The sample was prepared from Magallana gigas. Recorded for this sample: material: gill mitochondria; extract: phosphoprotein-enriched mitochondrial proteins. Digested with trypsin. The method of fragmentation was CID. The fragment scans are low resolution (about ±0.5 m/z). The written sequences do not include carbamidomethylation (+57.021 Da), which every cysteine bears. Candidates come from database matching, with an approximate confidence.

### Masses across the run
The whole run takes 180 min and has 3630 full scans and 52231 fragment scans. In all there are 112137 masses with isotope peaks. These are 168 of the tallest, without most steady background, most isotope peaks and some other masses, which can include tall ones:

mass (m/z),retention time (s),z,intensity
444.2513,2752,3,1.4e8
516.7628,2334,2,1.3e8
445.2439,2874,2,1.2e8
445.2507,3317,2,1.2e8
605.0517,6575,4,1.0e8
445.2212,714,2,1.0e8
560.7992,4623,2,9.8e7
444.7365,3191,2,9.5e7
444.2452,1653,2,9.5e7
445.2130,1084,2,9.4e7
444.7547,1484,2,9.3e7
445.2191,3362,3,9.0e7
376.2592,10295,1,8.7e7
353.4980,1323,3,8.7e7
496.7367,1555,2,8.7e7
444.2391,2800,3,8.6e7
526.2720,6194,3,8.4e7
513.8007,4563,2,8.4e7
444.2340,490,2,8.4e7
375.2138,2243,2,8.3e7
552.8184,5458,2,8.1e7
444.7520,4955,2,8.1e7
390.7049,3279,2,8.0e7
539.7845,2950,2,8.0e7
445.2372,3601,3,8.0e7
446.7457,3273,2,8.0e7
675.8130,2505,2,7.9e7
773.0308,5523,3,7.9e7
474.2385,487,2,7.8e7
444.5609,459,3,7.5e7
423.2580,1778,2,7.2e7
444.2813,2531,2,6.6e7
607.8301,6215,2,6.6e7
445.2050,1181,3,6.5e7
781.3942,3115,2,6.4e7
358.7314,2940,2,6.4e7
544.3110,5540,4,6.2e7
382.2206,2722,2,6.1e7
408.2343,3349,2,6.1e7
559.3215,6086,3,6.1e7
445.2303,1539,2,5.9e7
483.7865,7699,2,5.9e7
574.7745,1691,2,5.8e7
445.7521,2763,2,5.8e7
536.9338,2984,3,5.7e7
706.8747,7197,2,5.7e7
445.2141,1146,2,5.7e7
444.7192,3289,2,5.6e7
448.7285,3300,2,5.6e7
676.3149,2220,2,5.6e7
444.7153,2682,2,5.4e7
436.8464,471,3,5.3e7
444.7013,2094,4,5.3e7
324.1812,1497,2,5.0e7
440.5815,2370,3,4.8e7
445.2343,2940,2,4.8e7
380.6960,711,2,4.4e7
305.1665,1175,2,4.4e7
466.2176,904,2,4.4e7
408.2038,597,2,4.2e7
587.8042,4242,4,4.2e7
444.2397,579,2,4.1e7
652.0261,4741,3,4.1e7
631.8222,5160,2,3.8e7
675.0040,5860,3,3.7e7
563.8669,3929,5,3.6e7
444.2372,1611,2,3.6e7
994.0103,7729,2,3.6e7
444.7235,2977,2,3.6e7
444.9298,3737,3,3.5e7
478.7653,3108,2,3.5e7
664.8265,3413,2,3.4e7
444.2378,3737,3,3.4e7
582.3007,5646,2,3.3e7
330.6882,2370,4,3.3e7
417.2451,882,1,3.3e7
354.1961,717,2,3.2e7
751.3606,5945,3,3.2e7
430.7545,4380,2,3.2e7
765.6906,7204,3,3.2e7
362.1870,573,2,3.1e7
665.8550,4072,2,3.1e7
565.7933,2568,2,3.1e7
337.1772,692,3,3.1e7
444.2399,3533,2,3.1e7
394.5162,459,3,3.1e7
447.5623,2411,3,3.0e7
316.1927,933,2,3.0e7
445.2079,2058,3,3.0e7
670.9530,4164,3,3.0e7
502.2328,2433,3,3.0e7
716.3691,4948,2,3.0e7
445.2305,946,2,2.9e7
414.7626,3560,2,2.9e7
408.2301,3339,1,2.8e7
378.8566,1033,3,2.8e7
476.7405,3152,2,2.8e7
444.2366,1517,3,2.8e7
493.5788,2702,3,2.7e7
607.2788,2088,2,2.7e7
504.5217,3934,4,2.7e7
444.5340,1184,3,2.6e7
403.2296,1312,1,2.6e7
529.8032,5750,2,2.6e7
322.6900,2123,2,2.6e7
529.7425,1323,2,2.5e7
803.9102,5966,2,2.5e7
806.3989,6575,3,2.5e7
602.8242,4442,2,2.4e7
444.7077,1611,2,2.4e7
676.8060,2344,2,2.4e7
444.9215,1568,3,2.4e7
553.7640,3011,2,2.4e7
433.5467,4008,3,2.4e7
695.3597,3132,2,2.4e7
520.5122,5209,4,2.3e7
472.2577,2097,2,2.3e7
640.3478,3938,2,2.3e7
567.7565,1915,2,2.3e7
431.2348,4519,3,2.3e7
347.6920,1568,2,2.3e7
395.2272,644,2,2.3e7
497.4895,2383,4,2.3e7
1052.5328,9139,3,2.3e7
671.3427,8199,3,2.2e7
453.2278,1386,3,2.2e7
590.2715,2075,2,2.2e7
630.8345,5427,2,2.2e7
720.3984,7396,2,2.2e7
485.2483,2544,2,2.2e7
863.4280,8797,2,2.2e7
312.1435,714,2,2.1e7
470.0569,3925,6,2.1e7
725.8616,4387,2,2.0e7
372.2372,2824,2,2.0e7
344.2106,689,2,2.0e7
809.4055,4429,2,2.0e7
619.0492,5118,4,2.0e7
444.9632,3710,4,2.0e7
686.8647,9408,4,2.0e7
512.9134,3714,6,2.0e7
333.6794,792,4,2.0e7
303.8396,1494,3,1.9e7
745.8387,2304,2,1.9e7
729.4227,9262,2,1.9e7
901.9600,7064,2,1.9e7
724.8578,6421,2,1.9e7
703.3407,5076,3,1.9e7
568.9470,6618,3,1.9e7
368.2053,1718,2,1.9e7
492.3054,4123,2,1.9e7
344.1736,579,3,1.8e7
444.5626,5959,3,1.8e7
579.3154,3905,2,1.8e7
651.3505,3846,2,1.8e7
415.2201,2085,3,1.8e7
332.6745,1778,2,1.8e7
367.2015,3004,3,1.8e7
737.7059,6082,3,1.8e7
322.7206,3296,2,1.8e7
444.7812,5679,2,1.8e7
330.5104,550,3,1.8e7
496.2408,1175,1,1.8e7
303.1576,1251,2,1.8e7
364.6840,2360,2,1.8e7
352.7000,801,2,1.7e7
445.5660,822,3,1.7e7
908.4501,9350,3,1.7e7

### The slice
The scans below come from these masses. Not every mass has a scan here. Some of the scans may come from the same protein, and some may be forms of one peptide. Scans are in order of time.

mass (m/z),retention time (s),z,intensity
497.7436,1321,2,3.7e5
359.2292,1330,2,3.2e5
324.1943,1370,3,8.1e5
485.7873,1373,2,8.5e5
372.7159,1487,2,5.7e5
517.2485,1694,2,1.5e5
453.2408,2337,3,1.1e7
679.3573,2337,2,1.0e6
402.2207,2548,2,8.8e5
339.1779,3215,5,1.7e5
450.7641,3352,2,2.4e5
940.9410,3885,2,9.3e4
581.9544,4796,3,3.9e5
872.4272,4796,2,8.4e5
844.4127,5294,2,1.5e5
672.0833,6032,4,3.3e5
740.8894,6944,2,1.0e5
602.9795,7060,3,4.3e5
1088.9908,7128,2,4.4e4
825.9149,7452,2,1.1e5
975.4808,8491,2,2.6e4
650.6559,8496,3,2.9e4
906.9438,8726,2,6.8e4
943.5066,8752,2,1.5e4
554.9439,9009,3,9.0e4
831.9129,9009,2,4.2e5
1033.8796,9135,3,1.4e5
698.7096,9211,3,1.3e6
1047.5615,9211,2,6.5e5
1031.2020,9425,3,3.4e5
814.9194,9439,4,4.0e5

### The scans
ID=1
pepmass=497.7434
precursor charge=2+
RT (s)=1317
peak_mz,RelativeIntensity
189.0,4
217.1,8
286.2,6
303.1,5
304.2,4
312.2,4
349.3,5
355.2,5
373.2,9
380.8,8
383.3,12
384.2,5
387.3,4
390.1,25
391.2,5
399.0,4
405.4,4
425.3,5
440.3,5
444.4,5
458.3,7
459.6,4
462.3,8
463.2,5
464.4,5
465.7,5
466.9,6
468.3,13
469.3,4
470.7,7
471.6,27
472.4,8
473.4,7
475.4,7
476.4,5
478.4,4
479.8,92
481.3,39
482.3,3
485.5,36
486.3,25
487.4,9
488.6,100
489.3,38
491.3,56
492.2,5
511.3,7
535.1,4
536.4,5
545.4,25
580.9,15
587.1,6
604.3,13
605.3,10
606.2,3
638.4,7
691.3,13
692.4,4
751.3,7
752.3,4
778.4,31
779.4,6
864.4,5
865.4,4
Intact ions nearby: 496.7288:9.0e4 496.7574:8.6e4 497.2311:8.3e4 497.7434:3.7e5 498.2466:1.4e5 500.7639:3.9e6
Putative peptide: DTSSITSQR (confident, 99%)
From: Vacuolar protein sorting-associated protein 13A (A0A8W8JIM8, Magallana gigas)
Assignments: 189.0 -> a2 | 217.1 -> b2 | 303.1 -> y2 | 373.2 -> b4-H2O or y3-NH3 | 390.1 -> y3 | 488.6 -> precursor-H2O^2+ | 491.3 -> y4 | 492.2 -> y4 isotope | 604.3 -> y5 | 605.3 -> b6 | 606.2 -> b6 isotope | 691.3 -> y6 | 778.4 -> y7 | 779.4 -> y7 isotope

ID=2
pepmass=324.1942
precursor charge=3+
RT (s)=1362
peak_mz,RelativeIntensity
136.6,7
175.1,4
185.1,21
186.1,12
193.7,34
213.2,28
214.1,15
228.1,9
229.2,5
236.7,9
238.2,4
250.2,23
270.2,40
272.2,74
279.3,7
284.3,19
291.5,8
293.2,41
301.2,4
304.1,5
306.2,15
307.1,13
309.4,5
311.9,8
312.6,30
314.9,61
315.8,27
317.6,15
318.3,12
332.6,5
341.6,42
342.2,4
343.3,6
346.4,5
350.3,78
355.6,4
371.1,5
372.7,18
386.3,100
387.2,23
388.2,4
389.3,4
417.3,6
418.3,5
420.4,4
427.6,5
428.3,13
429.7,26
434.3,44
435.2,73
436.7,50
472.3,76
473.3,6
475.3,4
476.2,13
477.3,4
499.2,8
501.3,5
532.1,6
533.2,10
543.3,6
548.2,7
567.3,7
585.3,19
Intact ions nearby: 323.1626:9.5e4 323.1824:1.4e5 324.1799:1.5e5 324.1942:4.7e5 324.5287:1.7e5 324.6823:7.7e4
Putative peptide: KTLEINPR (fairly confident, 90%); alternatively QEKISIPR (doubtful, 10%)
From: Histidine kinase/HSP90-like ATPase domain-containing protein (A0A8W8LXQ1, Magallana gigas)
Assignments under the best match: 175.1 -> y1 | 193.7 -> y3^2+ | 213.2 -> b2-NH3 | 236.7 -> b4^2+ | 250.2 -> y4^2+ | 272.2 -> y2 | 284.3 -> b5-H2O^2+ | 293.2 -> b5^2+ | 314.9 -> y5^2+ | 318.3 -> precursor-H2O^3+ | 343.3 -> b3 | 350.3 -> b6^2+ | 386.3 -> y3 | 387.2 -> y3 isotope | 472.3 -> b4 | 473.3 -> b4 isotope | 499.2 -> y4 | 585.3 -> b5

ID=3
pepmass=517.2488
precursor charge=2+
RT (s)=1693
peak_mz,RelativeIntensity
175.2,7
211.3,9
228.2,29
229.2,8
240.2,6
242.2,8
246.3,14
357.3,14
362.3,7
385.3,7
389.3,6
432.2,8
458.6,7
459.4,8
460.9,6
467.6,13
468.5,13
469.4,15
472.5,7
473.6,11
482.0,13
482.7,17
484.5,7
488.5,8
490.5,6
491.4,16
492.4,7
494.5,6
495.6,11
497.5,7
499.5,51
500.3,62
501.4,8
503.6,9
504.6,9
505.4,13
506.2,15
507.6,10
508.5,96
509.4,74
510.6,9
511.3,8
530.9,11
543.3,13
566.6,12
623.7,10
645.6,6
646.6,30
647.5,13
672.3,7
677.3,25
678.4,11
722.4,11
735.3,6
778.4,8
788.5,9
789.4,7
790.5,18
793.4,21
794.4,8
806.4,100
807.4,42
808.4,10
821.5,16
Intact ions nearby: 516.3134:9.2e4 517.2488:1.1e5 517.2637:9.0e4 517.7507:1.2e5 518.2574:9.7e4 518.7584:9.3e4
Putative peptide: VQEWESQK (confident, 98%)
From: SH3 domain-containing protein (A0A8W8M8L9, Magallana gigas)
Assignments: 228.2 -> b2 | 246.3 -> y4^2+ | 357.3 -> b3 | 362.3 -> y3 | 491.4 -> y4 | 492.4 -> y4 isotope | 508.5 -> precursor-H2O^2+ | 543.3 -> b4 | 672.3 -> b5 | 677.3 -> y5 | 678.4 -> y5 isotope | 806.4 -> y6 | 807.4 -> y6 isotope

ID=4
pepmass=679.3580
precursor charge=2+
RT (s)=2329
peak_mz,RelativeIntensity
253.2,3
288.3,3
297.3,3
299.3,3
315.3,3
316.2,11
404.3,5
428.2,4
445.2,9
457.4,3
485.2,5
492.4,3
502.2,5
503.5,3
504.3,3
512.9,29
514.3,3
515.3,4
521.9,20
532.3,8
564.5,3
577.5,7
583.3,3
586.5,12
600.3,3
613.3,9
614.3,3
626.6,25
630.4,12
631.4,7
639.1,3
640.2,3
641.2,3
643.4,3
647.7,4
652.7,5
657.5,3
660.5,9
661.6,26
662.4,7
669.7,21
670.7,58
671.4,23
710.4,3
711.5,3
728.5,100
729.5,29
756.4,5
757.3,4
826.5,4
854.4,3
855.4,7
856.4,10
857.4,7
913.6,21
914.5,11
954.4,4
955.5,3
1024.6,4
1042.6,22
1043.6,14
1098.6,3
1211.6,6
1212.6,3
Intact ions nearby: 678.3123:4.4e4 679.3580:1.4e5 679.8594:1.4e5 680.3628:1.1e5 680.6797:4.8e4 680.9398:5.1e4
Putative peptide: WEEGKPVQGSLK (confident, 99%)
From: ATP synthase subunit epsilon, mitochondrial (A0A8W8LH83, Magallana gigas)
Assignments: 288.3 -> a2 | 316.2 -> b2 or y6^2+ | 404.3 -> y4 | 445.2 -> b3 | 457.4 -> y9^2+ | 502.2 -> b4 | 512.9 -> y10-H2O^2+ | 514.3 -> y5-H2O | 515.3 -> y5-NH3 | 521.9 -> y10^2+ | 532.3 -> y5 | 586.5 -> y11^2+ | 613.3 -> b5-NH3 | 630.4 -> b5 | 670.7 -> precursor-H2O^2+ | 728.5 -> y7 | 729.5 -> y7 isotope | 826.5 -> b7 | 856.4 -> y8 | 857.4 -> y8 isotope | 913.6 -> y9 | 914.5 -> y9 isotope | 954.4 -> b8 | 955.5 -> b8 isotope | 1024.6 -> y10-H2O | 1042.6 -> y10 | 1043.6 -> y10 isotope | 1098.6 -> b10 | 1211.6 -> b11 | 1212.6 -> b11 isotope

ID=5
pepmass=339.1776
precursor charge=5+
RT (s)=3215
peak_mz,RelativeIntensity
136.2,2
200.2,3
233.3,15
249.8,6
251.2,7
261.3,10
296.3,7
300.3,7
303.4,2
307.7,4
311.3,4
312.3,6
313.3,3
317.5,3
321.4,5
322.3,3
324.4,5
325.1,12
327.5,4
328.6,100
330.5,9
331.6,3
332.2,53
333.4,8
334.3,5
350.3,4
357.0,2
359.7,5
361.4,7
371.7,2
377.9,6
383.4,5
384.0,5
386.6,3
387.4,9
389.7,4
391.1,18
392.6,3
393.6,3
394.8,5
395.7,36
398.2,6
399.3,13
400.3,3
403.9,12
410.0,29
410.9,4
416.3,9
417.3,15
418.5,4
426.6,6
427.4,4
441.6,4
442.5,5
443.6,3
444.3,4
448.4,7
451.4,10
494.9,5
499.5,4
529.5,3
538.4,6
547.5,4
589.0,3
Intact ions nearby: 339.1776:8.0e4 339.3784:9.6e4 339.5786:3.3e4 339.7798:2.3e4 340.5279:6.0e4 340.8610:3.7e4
Putative peptide: LHVDGFHLSSTVSHR (confident, 99%)
From: Vacuolar protein sorting-associated protein 13A (A0A8W8JIM8, Magallana gigas)
Assignments: 233.3 -> b4^2+ or b2-H2O | 251.2 -> b2 | 332.2 -> b3-H2O | 350.3 -> b3 | 387.4 -> y7^2+ | 391.1 -> y10^3+ | 399.3 -> y3 | 400.3 -> y3 isotope | 403.9 -> b7^2+ | 410.0 -> y11^3+ | 451.4 -> b8-H2O^2+

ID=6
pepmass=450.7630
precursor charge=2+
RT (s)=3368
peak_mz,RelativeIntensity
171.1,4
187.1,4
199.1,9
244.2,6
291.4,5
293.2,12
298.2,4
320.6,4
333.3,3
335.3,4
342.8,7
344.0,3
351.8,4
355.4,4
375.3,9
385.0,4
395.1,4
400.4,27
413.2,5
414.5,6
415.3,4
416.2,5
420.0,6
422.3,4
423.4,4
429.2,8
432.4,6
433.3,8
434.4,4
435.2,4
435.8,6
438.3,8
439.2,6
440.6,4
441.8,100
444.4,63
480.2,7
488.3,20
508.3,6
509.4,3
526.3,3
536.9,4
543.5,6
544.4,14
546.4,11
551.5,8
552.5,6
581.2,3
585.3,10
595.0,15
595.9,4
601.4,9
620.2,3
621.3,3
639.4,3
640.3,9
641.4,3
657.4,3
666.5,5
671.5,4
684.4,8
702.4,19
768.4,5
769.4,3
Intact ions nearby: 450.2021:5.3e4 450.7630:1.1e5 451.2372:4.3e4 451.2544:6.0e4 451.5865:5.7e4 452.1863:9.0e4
Putative peptide: TPTIIMPK (fairly confident, 90%)
From: Vacuolar protein sorting-associated protein 13A (A0A8W8JIM8, Magallana gigas)
Assignments: 171.1 -> a2 | 199.1 -> b2 | 244.2 -> y2 | 375.3 -> y3 | 400.4 -> y7^2+ | 413.2 -> b4 | 441.8 -> precursor-H2O^2+ | 488.3 -> y4 | 508.3 -> b5-H2O | 526.3 -> b5 | 601.4 -> y5 | 639.4 -> b6-H2O | 657.4 -> b6 | 684.4 -> y6-H2O | 702.4 -> y6

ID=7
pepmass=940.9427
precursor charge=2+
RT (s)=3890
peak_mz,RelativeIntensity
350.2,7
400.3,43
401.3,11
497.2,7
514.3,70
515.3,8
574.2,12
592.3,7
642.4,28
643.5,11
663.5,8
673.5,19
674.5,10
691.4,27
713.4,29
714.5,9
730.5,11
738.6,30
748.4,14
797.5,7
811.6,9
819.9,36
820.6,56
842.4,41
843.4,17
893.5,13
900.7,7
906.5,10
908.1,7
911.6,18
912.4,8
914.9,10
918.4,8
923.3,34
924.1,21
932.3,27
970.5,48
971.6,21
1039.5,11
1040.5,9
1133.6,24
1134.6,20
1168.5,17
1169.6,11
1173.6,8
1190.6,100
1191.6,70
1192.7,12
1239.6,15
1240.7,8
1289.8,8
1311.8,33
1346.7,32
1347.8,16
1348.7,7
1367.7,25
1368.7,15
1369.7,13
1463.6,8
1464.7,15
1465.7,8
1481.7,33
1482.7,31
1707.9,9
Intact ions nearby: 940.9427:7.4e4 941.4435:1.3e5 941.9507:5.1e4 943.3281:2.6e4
Putative peptide: EIYEGVGYQEAQNPQR (confident, 99%)
From: a variant or close relative of Vacuolar protein sorting-associated protein 13A (A0A8W8JIM8, Magallana gigas)
Assignments: 400.3 -> y3 | 401.3 -> y3 isotope | 497.2 -> y4-NH3 | 514.3 -> y4 | 515.3 -> y4 isotope | 574.2 -> b5-H2O | 592.3 -> b5 | 642.4 -> y5 | 643.5 -> y5 isotope | 663.5 -> a6 | 691.4 -> b6 | 713.4 -> y6 | 714.5 -> y6 isotope | 730.5 -> b7-H2O | 738.6 -> y13^2+ | 748.4 -> b7 | 819.9 -> y14^2+ | 842.4 -> y7 | 843.4 -> y7 isotope | 893.5 -> b8-H2O | 911.6 -> b8 | 912.4 -> b8 isotope | 970.5 -> y8 | 971.6 -> y8 isotope | 1039.5 -> b9 | 1040.5 -> b9 isotope | 1133.6 -> y9 | 1134.6 -> y9 isotope | 1168.5 -> b10 | 1169.6 -> b10 isotope | 1173.6 -> y10-NH3 | 1190.6 -> y10 | 1191.6 -> y10 isotope | 1239.6 -> b11 | 1240.7 -> b11 isotope | 1289.8 -> y11 | 1346.7 -> y12 | 1347.8 -> y12 isotope | 1367.7 -> b12 | 1368.7 -> b12 isotope | 1463.6 -> b13-H2O | 1464.7 -> b13-NH3 | 1465.7 -> b13-NH3 isotope | 1481.7 -> b13 | 1482.7 -> b13 isotope

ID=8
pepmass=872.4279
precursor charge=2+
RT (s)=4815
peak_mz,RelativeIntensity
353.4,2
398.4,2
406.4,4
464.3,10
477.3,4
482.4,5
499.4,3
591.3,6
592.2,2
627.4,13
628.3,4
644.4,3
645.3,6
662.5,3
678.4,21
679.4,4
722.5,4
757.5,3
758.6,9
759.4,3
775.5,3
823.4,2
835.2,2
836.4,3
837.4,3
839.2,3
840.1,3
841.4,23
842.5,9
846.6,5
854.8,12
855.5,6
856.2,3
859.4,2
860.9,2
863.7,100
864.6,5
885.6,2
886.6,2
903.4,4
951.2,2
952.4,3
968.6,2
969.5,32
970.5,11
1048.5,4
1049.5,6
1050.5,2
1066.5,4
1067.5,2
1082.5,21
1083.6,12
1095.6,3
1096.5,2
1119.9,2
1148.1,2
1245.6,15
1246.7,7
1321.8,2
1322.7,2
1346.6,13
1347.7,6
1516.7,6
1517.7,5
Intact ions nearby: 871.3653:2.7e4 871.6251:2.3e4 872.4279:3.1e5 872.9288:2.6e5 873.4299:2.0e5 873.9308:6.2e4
Putative peptide: QVGLTYIQYSNACAR (confident, 99%)
From: ATP synthase subunit epsilon, mitochondrial (A0A8W8LH83, Magallana gigas)
Assignments: 398.4 -> b4 | 477.3 -> y4 | 482.4 -> b5-NH3 | 499.4 -> b5 | 591.3 -> y5 | 592.2 -> y5 isotope | 644.4 -> b6-H2O | 645.3 -> b6-NH3 | 662.5 -> b6 | 678.4 -> y6 | 679.4 -> y6 isotope | 757.5 -> b7-H2O | 758.6 -> b7-NH3 or y13^2+ | 775.5 -> b7 | 823.4 -> y7-H2O | 841.4 -> y7 | 842.5 -> y7 isotope | 863.7 -> precursor-H2O^2+ | 886.6 -> b8-NH3 | 903.4 -> b8 | 952.4 -> y8-NH3 | 969.5 -> y8 | 970.5 -> y8 isotope | 1048.5 -> b9-H2O | 1049.5 -> b9-NH3 | 1050.5 -> b9-NH3 isotope | 1066.5 -> b9 | 1067.5 -> b9 isotope | 1082.5 -> y9 | 1083.6 -> y9 isotope | 1245.6 -> y10 | 1246.7 -> y10 isotope | 1346.6 -> y11 | 1347.7 -> y11 isotope | 1516.7 -> y13 | 1517.7 -> y13 isotope

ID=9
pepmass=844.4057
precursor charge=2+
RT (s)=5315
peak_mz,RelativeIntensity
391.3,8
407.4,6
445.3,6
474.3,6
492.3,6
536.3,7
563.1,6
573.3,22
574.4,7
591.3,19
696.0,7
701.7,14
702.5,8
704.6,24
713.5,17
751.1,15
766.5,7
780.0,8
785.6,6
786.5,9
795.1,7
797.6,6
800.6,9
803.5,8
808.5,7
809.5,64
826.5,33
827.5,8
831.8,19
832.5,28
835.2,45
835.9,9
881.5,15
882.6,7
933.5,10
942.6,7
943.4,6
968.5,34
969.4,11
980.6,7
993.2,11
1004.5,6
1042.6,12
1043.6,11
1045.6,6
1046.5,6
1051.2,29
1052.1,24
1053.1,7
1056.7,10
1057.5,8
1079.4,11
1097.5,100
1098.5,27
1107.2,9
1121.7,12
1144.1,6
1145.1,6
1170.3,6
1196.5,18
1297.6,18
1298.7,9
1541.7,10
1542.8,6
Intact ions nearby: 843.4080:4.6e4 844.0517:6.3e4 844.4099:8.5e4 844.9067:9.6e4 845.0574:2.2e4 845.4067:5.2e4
Putative peptide: VYQTVESDTEE(me)FVK (leaning, 65%); alternatively VYQTVESDTE(me)EFVK (doubtful, 10%)
From: Vacuolar protein sorting-associated protein 13A (A0A8W8JIM8, Magallana gigas), if the peptide is right
Assignments under the best match: 391.3 -> b3 | 474.3 -> b4-H2O | 492.3 -> b4 | 536.3 -> y4 | 573.3 -> b5-H2O | 591.3 -> b5 | 702.5 -> b6-H2O | 704.6 -> y12-H2O^2+ | 713.5 -> y12^2+ | 766.5 -> y6 | 795.1 -> y13^2+ | 835.2 -> precursor-H2O^2+ | 881.5 -> y7 | 882.6 -> y7 isotope | 968.5 -> y8 | 969.4 -> y8 isotope | 1079.4 -> y9-H2O | 1097.5 -> y9 | 1098.5 -> y9 isotope | 1196.5 -> y10 | 1297.6 -> y11 | 1298.7 -> y11 isotope | 1541.7 -> b13 | 1542.8 -> b13 isotope

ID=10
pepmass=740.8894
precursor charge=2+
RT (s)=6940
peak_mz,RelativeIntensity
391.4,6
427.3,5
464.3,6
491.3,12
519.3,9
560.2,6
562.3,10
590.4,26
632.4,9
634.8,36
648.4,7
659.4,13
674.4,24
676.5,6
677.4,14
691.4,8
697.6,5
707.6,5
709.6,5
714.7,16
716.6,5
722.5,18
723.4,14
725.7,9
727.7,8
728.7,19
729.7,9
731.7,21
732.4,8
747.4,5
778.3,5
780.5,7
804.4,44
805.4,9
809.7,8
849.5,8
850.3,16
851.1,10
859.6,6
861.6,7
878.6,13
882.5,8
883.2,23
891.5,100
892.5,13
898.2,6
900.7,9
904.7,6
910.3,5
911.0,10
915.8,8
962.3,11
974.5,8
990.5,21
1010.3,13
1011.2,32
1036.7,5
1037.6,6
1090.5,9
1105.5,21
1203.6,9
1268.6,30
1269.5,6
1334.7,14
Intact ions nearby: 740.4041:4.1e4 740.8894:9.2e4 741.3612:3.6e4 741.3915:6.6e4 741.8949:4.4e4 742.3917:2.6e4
Putative peptide: VLYDVSGDLQLMK (confident, 99%)
From: Vacuolar protein sorting-associated protein 13A (A0A8W8JIM8, Magallana gigas)
Assignments: 391.4 -> y3 | 491.3 -> b4 | 519.3 -> y4 | 562.3 -> a5 | 590.4 -> b5 | 632.4 -> y5 | 634.8 -> y11^2+ | 659.4 -> b6-H2O | 677.4 -> b6 | 691.4 -> y12^2+ | 747.4 -> y6 | 804.4 -> y7 | 805.4 -> y7 isotope | 849.5 -> b8 | 891.5 -> y8 | 892.5 -> y8 isotope | 990.5 -> y9 | 1090.5 -> b10 | 1105.5 -> y10 | 1203.6 -> b11 | 1268.6 -> y11 | 1269.5 -> y11 isotope | 1334.7 -> b12

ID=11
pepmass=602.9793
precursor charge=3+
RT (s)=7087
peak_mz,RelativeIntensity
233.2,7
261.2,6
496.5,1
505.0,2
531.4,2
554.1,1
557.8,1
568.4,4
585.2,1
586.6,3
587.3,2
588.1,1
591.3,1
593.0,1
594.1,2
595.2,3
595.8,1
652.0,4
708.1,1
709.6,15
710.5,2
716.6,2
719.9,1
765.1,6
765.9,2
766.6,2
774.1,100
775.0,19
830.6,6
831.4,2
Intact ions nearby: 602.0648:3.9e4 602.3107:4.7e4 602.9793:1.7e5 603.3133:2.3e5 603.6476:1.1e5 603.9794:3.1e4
Putative peptide: FLEDLQNSISEVEKR (fairly confident, 90%)
From: Vacuolar protein sorting-associated protein 13A (A0A8W8JIM8, Magallana gigas)
Assignments: 233.2 -> a2 | 261.2 -> b2 | 652.0 -> y11^2+ | 709.6 -> y12^2+ | 765.1 -> y13-H2O^2+ | 774.1 -> y13^2+ | 830.6 -> y14^2+

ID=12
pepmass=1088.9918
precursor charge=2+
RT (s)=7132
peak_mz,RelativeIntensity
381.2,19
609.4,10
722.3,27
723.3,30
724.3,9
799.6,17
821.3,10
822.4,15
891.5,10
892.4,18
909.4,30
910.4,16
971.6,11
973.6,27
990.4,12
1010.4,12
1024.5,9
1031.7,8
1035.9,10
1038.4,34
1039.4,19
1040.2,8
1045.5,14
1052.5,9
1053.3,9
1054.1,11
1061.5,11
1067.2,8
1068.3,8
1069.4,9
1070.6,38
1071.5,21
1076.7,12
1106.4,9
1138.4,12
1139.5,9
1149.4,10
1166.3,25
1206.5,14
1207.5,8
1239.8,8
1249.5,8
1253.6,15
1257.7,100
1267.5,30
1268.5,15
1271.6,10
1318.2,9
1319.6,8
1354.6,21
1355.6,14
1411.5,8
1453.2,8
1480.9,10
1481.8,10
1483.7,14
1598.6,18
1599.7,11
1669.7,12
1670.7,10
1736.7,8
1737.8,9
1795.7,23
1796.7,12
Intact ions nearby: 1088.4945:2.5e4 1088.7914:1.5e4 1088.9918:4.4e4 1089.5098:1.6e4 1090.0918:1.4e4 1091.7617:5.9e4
Putative peptide: TEYLADESTQEWNDISFK isolated at M+1 (confident, 98%)
From: Vacuolar protein sorting-associated protein 13A (A0A8W8JIM8, Magallana gigas)
Assignments: 381.2 -> y3 | 609.4 -> y5 | 723.3 -> y6 | 724.3 -> y6 isotope | 822.4 -> b7 | 909.4 -> y7 or b8 | 973.6 -> y16^2+ | 1010.4 -> b9 | 1038.4 -> y8 | 1039.4 -> y8 isotope | 1138.4 -> b10 | 1139.5 -> b10 isotope | 1249.5 -> y10-H2O or b11-H2O | 1267.5 -> y10 | 1268.5 -> y10 isotope | 1354.6 -> y11 | 1355.6 -> y11 isotope | 1483.7 -> y12 | 1598.6 -> y13 | 1599.7 -> y13 isotope | 1669.7 -> y14 | 1670.7 -> y14 isotope | 1795.7 -> b15 | 1796.7 -> b15 isotope

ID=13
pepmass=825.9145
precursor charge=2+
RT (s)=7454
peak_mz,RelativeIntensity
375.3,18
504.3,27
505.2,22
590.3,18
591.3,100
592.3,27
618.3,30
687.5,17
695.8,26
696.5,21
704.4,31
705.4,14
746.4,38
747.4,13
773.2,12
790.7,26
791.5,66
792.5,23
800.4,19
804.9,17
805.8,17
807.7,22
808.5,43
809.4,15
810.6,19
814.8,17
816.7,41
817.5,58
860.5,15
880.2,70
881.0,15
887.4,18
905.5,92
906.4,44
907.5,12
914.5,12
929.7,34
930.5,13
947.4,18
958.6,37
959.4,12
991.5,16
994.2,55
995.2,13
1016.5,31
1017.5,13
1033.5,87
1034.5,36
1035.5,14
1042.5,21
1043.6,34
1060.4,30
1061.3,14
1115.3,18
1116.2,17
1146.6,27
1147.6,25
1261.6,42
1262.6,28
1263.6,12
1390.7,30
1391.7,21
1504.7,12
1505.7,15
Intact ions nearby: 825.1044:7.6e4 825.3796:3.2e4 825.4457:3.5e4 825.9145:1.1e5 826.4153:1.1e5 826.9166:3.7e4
Putative peptide: FLEDLQNSISEVEK (confident, 99%)
From: Vacuolar protein sorting-associated protein 13A (A0A8W8JIM8, Magallana gigas)
Assignments: 375.3 -> y3 | 504.3 -> y4 | 505.2 -> b4 | 590.3 -> a5 | 591.3 -> y5 | 592.3 -> y5 isotope | 618.3 -> b5 | 695.8 -> y12^2+ | 704.4 -> y6 | 705.4 -> y6 isotope | 746.4 -> b6 | 747.4 -> b6 isotope | 791.5 -> y7 | 792.5 -> y7 isotope | 816.7 -> precursor-H2O^2+ | 860.5 -> b7 | 905.5 -> y8 | 906.4 -> y8 isotope | 947.4 -> b8 | 1033.5 -> y9 | 1034.5 -> y9 isotope | 1042.5 -> b9-H2O | 1146.6 -> y10 | 1147.6 -> b10 | 1261.6 -> y11 | 1262.6 -> y11 isotope | 1390.7 -> y12 | 1391.7 -> y12 isotope | 1504.7 -> b13

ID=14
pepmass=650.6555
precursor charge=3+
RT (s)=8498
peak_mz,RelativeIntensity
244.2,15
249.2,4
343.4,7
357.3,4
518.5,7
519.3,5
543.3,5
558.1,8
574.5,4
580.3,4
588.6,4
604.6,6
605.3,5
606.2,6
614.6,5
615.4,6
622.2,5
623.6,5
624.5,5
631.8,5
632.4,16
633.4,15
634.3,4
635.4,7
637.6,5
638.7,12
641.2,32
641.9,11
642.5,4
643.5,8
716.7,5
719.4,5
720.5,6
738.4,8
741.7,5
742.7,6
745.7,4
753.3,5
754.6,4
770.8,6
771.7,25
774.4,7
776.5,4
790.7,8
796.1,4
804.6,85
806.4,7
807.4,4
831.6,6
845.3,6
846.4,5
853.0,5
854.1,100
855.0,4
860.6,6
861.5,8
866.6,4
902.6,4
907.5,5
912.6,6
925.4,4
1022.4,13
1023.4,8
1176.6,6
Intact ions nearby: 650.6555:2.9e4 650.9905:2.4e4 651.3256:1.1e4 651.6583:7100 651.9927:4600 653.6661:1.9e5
Putative peptide: ISAFVDEVDAEMSNVVPK (fairly confident, 90%)
From: Vacuolar protein sorting-associated protein 13A (A0A8W8JIM8, Magallana gigas)
Assignments: 244.2 -> y2 | 343.4 -> y3 | 615.4 -> b6-H2O | 643.5 -> y6 | 804.6 -> b15^2+ | 854.1 -> b16^2+ | 861.5 -> b8 | 902.6 -> b17^2+ | 1176.6 -> b11

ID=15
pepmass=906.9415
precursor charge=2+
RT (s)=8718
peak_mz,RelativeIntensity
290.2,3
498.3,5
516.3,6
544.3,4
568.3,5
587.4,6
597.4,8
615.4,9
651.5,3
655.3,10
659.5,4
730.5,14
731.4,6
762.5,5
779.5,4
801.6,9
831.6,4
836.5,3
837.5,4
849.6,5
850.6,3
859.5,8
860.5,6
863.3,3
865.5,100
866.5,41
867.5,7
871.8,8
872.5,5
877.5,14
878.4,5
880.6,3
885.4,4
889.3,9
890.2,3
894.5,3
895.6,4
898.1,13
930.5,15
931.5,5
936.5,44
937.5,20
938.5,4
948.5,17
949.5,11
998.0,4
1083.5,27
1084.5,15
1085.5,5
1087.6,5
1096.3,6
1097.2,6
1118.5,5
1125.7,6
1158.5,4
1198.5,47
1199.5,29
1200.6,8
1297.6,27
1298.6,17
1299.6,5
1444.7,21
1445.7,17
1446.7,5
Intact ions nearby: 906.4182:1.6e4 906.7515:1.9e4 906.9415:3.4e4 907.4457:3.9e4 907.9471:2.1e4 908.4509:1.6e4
Putative peptide: APSIFVDFAPLSYDDR (confident, 99%)
From: Vacuolar protein sorting-associated protein 13A (A0A8W8JIM8, Magallana gigas)
Assignments: 290.2 -> y2 | 498.3 -> b5-H2O | 516.3 -> b5 | 568.3 -> y4 | 587.4 -> a6 | 597.4 -> b6-H2O | 615.4 -> b6 | 655.3 -> y5 | 730.5 -> b7 | 731.4 -> b7 isotope | 779.5 -> y13^2+ | 849.6 -> a8 | 859.5 -> b8-H2O | 865.5 -> y7 | 866.5 -> y7 isotope | 871.8 -> y15^2+ | 877.5 -> b8 | 878.4 -> b8 isotope | 898.1 -> precursor-H2O^2+ | 930.5 -> b9-H2O | 936.5 -> y8 | 937.5 -> y8 isotope | 948.5 -> b9 | 949.5 -> b9 isotope | 1083.5 -> y9 | 1084.5 -> y9 isotope | 1158.5 -> b11 | 1198.5 -> y10 | 1199.5 -> y10 isotope | 1297.6 -> y11 | 1298.6 -> y11 isotope | 1444.7 -> y12 | 1445.7 -> y12 isotope

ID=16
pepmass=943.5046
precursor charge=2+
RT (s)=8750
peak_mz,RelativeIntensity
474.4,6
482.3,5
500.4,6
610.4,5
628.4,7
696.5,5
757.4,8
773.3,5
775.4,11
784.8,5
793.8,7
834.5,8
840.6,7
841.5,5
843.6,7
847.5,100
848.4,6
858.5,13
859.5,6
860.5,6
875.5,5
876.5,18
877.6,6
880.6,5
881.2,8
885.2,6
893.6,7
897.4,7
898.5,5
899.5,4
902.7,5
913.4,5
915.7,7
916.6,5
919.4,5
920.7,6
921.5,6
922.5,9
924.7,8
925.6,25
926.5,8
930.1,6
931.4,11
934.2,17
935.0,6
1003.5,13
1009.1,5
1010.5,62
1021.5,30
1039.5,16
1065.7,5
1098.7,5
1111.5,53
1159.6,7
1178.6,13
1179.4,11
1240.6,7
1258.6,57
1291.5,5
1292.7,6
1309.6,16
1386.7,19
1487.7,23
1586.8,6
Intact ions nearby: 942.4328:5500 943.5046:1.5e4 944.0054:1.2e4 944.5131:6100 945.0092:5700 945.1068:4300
Putative peptide: SLVVTQFTYPFELVSR (confident, 99%)
From: Mitochondrial carrier-like protein 2 (A0A8W8J9K7, Magallana gigas)
Assignments: 474.4 -> y4 | 482.3 -> b5-H2O | 500.4 -> b5 | 610.4 -> b6-H2O | 628.4 -> b6 | 757.4 -> b7-H2O | 775.4 -> b7 | 834.5 -> y14-H2O^2+ | 843.6 -> y14^2+ | 847.5 -> y7 | 848.4 -> y7 isotope | 858.5 -> b8-H2O | 876.5 -> b8 | 877.6 -> b8 isotope | 1010.5 -> y8 | 1021.5 -> b9-H2O | 1039.5 -> b9 | 1111.5 -> y9 | 1240.6 -> y10-H2O | 1258.6 -> y10 | 1386.7 -> y11 | 1487.7 -> y12 | 1586.8 -> y13

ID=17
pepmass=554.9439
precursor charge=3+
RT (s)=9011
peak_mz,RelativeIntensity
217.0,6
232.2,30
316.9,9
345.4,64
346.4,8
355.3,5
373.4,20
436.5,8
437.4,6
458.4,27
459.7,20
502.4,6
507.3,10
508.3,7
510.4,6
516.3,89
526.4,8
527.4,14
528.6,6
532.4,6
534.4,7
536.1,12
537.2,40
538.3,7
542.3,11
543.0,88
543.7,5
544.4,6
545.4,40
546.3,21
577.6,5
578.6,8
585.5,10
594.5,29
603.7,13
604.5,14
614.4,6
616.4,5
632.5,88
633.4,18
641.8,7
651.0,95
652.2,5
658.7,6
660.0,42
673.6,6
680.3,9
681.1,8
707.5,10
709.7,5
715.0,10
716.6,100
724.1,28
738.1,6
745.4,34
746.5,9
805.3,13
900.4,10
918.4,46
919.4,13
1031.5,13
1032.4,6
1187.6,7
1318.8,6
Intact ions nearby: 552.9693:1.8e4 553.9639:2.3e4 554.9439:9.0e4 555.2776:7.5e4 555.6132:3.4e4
Putative peptide: SETDEADGLISSILGR (confident, 99%)
From: Vacuolar protein sorting-associated protein 13A (A0A8W8JIM8, Magallana gigas)
Assignments: 217.0 -> b2 | 232.2 -> y2 | 316.9 -> y6^2+ | 345.4 -> y3 | 373.4 -> y7^2+ | 458.4 -> y4 | 459.7 -> b9^2+ | 527.4 -> y5-H2O | 545.4 -> y5 | 594.5 -> b12-H2O^2+ | 603.7 -> b12^2+ | 614.4 -> y6-H2O | 632.5 -> y6 | 651.0 -> b13-H2O^2+ | 660.0 -> b13^2+ | 673.6 -> y13^2+ | 707.5 -> b14-H2O^2+ | 715.0 -> y14-H2O^2+ | 716.6 -> b14^2+ | 724.1 -> y14^2+ | 805.3 -> b8 | 900.4 -> b9-H2O | 918.4 -> b9 | 919.4 -> b9 isotope | 1031.5 -> b10 | 1032.4 -> b10 isotope | 1187.6 -> b12-H2O | 1318.8 -> b13

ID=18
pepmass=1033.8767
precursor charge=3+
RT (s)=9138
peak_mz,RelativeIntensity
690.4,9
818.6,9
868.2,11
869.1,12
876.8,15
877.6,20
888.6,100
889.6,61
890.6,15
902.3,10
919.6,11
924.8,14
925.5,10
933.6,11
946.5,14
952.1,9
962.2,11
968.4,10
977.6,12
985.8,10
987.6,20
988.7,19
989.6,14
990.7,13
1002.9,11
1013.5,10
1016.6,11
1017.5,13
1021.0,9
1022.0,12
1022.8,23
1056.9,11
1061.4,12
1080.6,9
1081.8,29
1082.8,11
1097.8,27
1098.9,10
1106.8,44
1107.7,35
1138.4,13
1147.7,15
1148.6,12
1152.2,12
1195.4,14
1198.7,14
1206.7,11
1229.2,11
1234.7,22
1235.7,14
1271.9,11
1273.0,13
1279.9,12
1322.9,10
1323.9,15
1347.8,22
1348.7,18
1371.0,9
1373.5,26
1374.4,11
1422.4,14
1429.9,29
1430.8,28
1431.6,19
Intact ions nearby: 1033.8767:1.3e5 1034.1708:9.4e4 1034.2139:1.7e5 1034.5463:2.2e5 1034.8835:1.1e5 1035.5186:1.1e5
Putative peptide: IQIDNQLLDAYHQTVLSCVPTPAYLVK (fairly confident, 90%)
From: Vacuolar protein sorting-associated protein 13A (A0A8W8JIM8, Magallana gigas)
Assignments: 690.4 -> y6 | 888.6 -> y8 | 889.6 -> y8 isotope | 933.6 -> b16^2+ | 987.6 -> y9 | 1081.8 -> y19^2+ | 1106.8 -> b19^2+ | 1138.4 -> y20^2+ | 1147.7 -> y10 | 1148.6 -> y10 isotope | 1234.7 -> y11 | 1235.7 -> y11 isotope | 1347.8 -> y12 | 1348.7 -> y12 isotope | 1373.5 -> y24^2+ | 1429.9 -> y25^2+

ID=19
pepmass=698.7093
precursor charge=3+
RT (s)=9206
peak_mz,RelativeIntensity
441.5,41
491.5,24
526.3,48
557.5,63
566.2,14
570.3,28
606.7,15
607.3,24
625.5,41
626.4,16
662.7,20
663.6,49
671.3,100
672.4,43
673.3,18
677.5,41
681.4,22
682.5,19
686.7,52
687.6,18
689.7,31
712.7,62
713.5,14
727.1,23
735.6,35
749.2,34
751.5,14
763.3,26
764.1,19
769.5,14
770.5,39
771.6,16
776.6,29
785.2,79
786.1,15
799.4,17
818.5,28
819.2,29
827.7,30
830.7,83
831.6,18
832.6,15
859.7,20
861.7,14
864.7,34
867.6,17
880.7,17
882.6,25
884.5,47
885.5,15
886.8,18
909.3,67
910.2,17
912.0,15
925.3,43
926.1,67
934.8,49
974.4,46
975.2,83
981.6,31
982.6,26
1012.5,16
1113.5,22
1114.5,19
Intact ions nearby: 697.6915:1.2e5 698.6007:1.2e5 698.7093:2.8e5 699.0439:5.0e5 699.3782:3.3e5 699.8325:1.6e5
Putative peptide: ILEGIVGSIVTQNVTEYMK (confident, 99%)
From: Mitochondrial carrier-like protein 2 (A0A8W8J9K7, Magallana gigas)
Assignments: 491.5 -> b10^2+ | 526.3 -> b5 | 557.5 -> y9^2+ | 570.3 -> y4 | 625.5 -> b6 | 626.4 -> b6 isotope | 663.6 -> y11^2+ | 671.3 -> y5 | 672.4 -> y5 isotope | 712.7 -> b14^2+ | 735.6 -> y13^2+ | 751.5 -> b8-H2O | 763.3 -> b15^2+ | 769.5 -> b8 | 770.5 -> y6 | 771.6 -> y6 isotope | 785.2 -> y14^2+ | 818.5 -> b16-H2O^2+ | 827.7 -> b16^2+ | 882.6 -> b9 | 884.5 -> y7 | 885.5 -> y7 isotope | 909.3 -> b17^2+ | 934.8 -> y17^2+ | 974.4 -> b18^2+ | 981.6 -> b10 | 1012.5 -> y8 | 1113.5 -> y9 | 1114.5 -> y9 isotope

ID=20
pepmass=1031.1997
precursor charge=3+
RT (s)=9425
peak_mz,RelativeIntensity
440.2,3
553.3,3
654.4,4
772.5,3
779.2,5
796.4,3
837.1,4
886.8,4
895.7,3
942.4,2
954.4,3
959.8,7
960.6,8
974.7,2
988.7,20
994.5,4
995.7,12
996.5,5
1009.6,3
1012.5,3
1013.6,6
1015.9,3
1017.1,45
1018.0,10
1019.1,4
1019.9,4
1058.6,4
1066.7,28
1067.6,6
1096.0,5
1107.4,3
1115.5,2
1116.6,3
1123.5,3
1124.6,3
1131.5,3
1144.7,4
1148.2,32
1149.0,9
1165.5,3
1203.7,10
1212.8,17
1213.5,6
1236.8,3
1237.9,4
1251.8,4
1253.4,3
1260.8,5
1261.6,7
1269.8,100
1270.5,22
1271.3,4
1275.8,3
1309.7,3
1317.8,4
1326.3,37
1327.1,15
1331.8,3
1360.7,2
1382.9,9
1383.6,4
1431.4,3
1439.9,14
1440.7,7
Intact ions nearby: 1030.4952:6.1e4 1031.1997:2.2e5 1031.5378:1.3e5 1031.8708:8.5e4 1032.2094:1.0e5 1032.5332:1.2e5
Putative peptide: LVNLINEYVGGFVENINHDNLNYSVLK isolated at M+1 (leaning, 80%)
From: a variant or close relative of Vacuolar protein sorting-associated protein 13A (A0A8W8JIM8, Magallana gigas), if the peptide is right
Assignments: 440.2 -> b4 | 553.3 -> b5 | 772.5 -> y13^2+ | 796.4 -> b7 | 837.1 -> y14^2+ | 988.7 -> y17^2+ | 1013.6 -> b18^2+ | 1017.1 -> y18^2+ | 1058.6 -> b9 | 1066.7 -> y19^2+ | 1115.5 -> b10 | 1148.2 -> y20^2+ | 1203.7 -> y21-H2O^2+ | 1212.8 -> y21^2+ | 1269.8 -> y22^2+ | 1326.3 -> y23^2+ | 1382.9 -> y24^2+ | 1439.9 -> y25^2+

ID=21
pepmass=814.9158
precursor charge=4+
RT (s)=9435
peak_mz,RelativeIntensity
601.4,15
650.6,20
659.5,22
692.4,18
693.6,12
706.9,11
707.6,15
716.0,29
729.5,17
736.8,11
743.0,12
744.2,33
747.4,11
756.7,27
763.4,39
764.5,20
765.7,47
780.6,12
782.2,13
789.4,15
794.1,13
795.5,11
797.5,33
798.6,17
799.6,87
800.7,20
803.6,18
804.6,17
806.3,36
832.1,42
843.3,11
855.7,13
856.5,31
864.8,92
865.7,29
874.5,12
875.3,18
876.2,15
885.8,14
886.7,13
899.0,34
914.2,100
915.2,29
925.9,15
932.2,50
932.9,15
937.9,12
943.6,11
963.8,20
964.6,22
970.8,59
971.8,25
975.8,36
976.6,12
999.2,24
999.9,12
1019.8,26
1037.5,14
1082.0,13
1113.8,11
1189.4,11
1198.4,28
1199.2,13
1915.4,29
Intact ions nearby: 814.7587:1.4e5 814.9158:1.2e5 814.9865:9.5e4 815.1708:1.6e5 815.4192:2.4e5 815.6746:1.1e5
Putative peptide: EATESDKLQSDILVLQRPLEEVAEVMADK (fairly confident, 90%)
From: Vacuolar protein sorting-associated protein 13A (A0A8W8JIM8, Magallana gigas)
Assignments: 659.5 -> b12^2+ | 692.4 -> y6 | 716.0 -> b13^2+ | 744.2 -> y13^2+ or b7-NH3 | 763.4 -> y7 | 764.5 -> y7 isotope | 765.7 -> b14^2+ | 832.1 -> b22^3+ | 864.8 -> y15^2+ | 874.5 -> b8 | 885.8 -> b16^2+ | 899.0 -> b24^3+ | 914.2 -> y16^2+ | 932.2 -> b25^3+ | 963.8 -> b17^2+ | 970.8 -> y17^2+ | 975.8 -> b26^3+ | 1019.8 -> y27^3+ | 1198.4 -> b21^2+

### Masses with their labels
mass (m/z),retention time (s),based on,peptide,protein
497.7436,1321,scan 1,DTSSITSQR,Vacuolar protein sorting-associated protein 13A (A0A8W8JIM8)
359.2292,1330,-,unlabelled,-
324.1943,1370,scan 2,KTLEINPR,Histidine kinase/HSP90-like ATPase domain-containing protein (A0A8W8LXQ1)
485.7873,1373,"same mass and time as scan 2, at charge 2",KTLEINPR,Histidine kinase/HSP90-like ATPase domain-containing protein (A0A8W8LXQ1)
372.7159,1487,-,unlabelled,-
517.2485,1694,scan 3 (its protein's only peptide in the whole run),VQEWESQK,SH3 domain-containing protein (A0A8W8M8L9) (rests on one peptide)
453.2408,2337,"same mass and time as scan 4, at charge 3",WEEGKPVQGSLK,"ATP synthase subunit epsilon, mitochondrial (A0A8W8LH83)"
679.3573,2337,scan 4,WEEGKPVQGSLK,"ATP synthase subunit epsilon, mitochondrial (A0A8W8LH83)"
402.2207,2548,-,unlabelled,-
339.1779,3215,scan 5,LHVDGFHLSSTVSHR,Vacuolar protein sorting-associated protein 13A (A0A8W8JIM8)
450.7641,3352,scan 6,TPTIIMPK,Vacuolar protein sorting-associated protein 13A (A0A8W8JIM8)
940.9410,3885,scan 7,EIYEGVGYQEAQNPQR,a variant or close relative of Vacuolar protein sorting-associated protein 13A (A0A8W8JIM8)
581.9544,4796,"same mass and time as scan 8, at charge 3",QVGLTYIQYSNACAR,"ATP synthase subunit epsilon, mitochondrial (A0A8W8LH83)"
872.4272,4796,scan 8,QVGLTYIQYSNACAR,"ATP synthase subunit epsilon, mitochondrial (A0A8W8LH83)"
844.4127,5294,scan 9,VYQTVESDTEE(me)FVK (uncertain),"Vacuolar protein sorting-associated protein 13A (A0A8W8JIM8), if the peptide is right"
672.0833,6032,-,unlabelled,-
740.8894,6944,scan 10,VLYDVSGDLQLMK,Vacuolar protein sorting-associated protein 13A (A0A8W8JIM8)
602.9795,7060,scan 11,FLEDLQNSISEVEKR,Vacuolar protein sorting-associated protein 13A (A0A8W8JIM8)
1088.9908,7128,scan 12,TEYLADESTQEWNDISFK isolated at M+1,Vacuolar protein sorting-associated protein 13A (A0A8W8JIM8)
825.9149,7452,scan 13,FLEDLQNSISEVEK,Vacuolar protein sorting-associated protein 13A (A0A8W8JIM8)
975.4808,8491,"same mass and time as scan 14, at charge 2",ISAFVDEVDAEMSNVVPK,Vacuolar protein sorting-associated protein 13A (A0A8W8JIM8)
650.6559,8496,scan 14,ISAFVDEVDAEMSNVVPK,Vacuolar protein sorting-associated protein 13A (A0A8W8JIM8)
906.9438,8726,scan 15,APSIFVDFAPLSYDDR,Vacuolar protein sorting-associated protein 13A (A0A8W8JIM8)
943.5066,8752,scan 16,SLVVTQFTYPFELVSR,Mitochondrial carrier-like protein 2 (A0A8W8J9K7)
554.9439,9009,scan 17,SETDEADGLISSILGR,Vacuolar protein sorting-associated protein 13A (A0A8W8JIM8)
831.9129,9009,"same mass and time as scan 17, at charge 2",SETDEADGLISSILGR,Vacuolar protein sorting-associated protein 13A (A0A8W8JIM8)
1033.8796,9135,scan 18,IQIDNQLLDAYHQTVLSCVPTPAYLVK,Vacuolar protein sorting-associated protein 13A (A0A8W8JIM8)
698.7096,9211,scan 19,ILEGIVGSIVTQNVTEYMK,Mitochondrial carrier-like protein 2 (A0A8W8J9K7)
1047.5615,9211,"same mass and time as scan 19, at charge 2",ILEGIVGSIVTQNVTEYMK,Mitochondrial carrier-like protein 2 (A0A8W8J9K7)
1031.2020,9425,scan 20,LVNLINEYVGGFVENINHDNLNYSVLK isolated at M+1 (uncertain),"a variant or close relative of Vacuolar protein sorting-associated protein 13A (A0A8W8JIM8), if the peptide is right"
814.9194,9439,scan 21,EATESDKLQSDILVLQRPLEEVAEVMADK,Vacuolar protein sorting-associated protein 13A (A0A8W8JIM8)

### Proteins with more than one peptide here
- Scans 1, 5, 6, 7, 10, 11, 12, 13, 14, 15, 17, 18 and 21: 13 peptides of Vacuolar protein sorting-associated protein 13A (A0A8W8JIM8, Magallana gigas) or of its close relatives. Scans 9 and 20 may belong here too.
- Scans 4 and 8: 2 peptides of ATP synthase subunit epsilon, mitochondrial (A0A8W8LH83, Magallana gigas). These scans cover residues 8-22 and 49-60 of its 66 residues.
- Scans 16 and 19: 2 peptides of Mitochondrial carrier-like protein 2 (A0A8W8J9K7, Magallana gigas). These scans cover residues 77-95 and 218-233 of its 287 residues.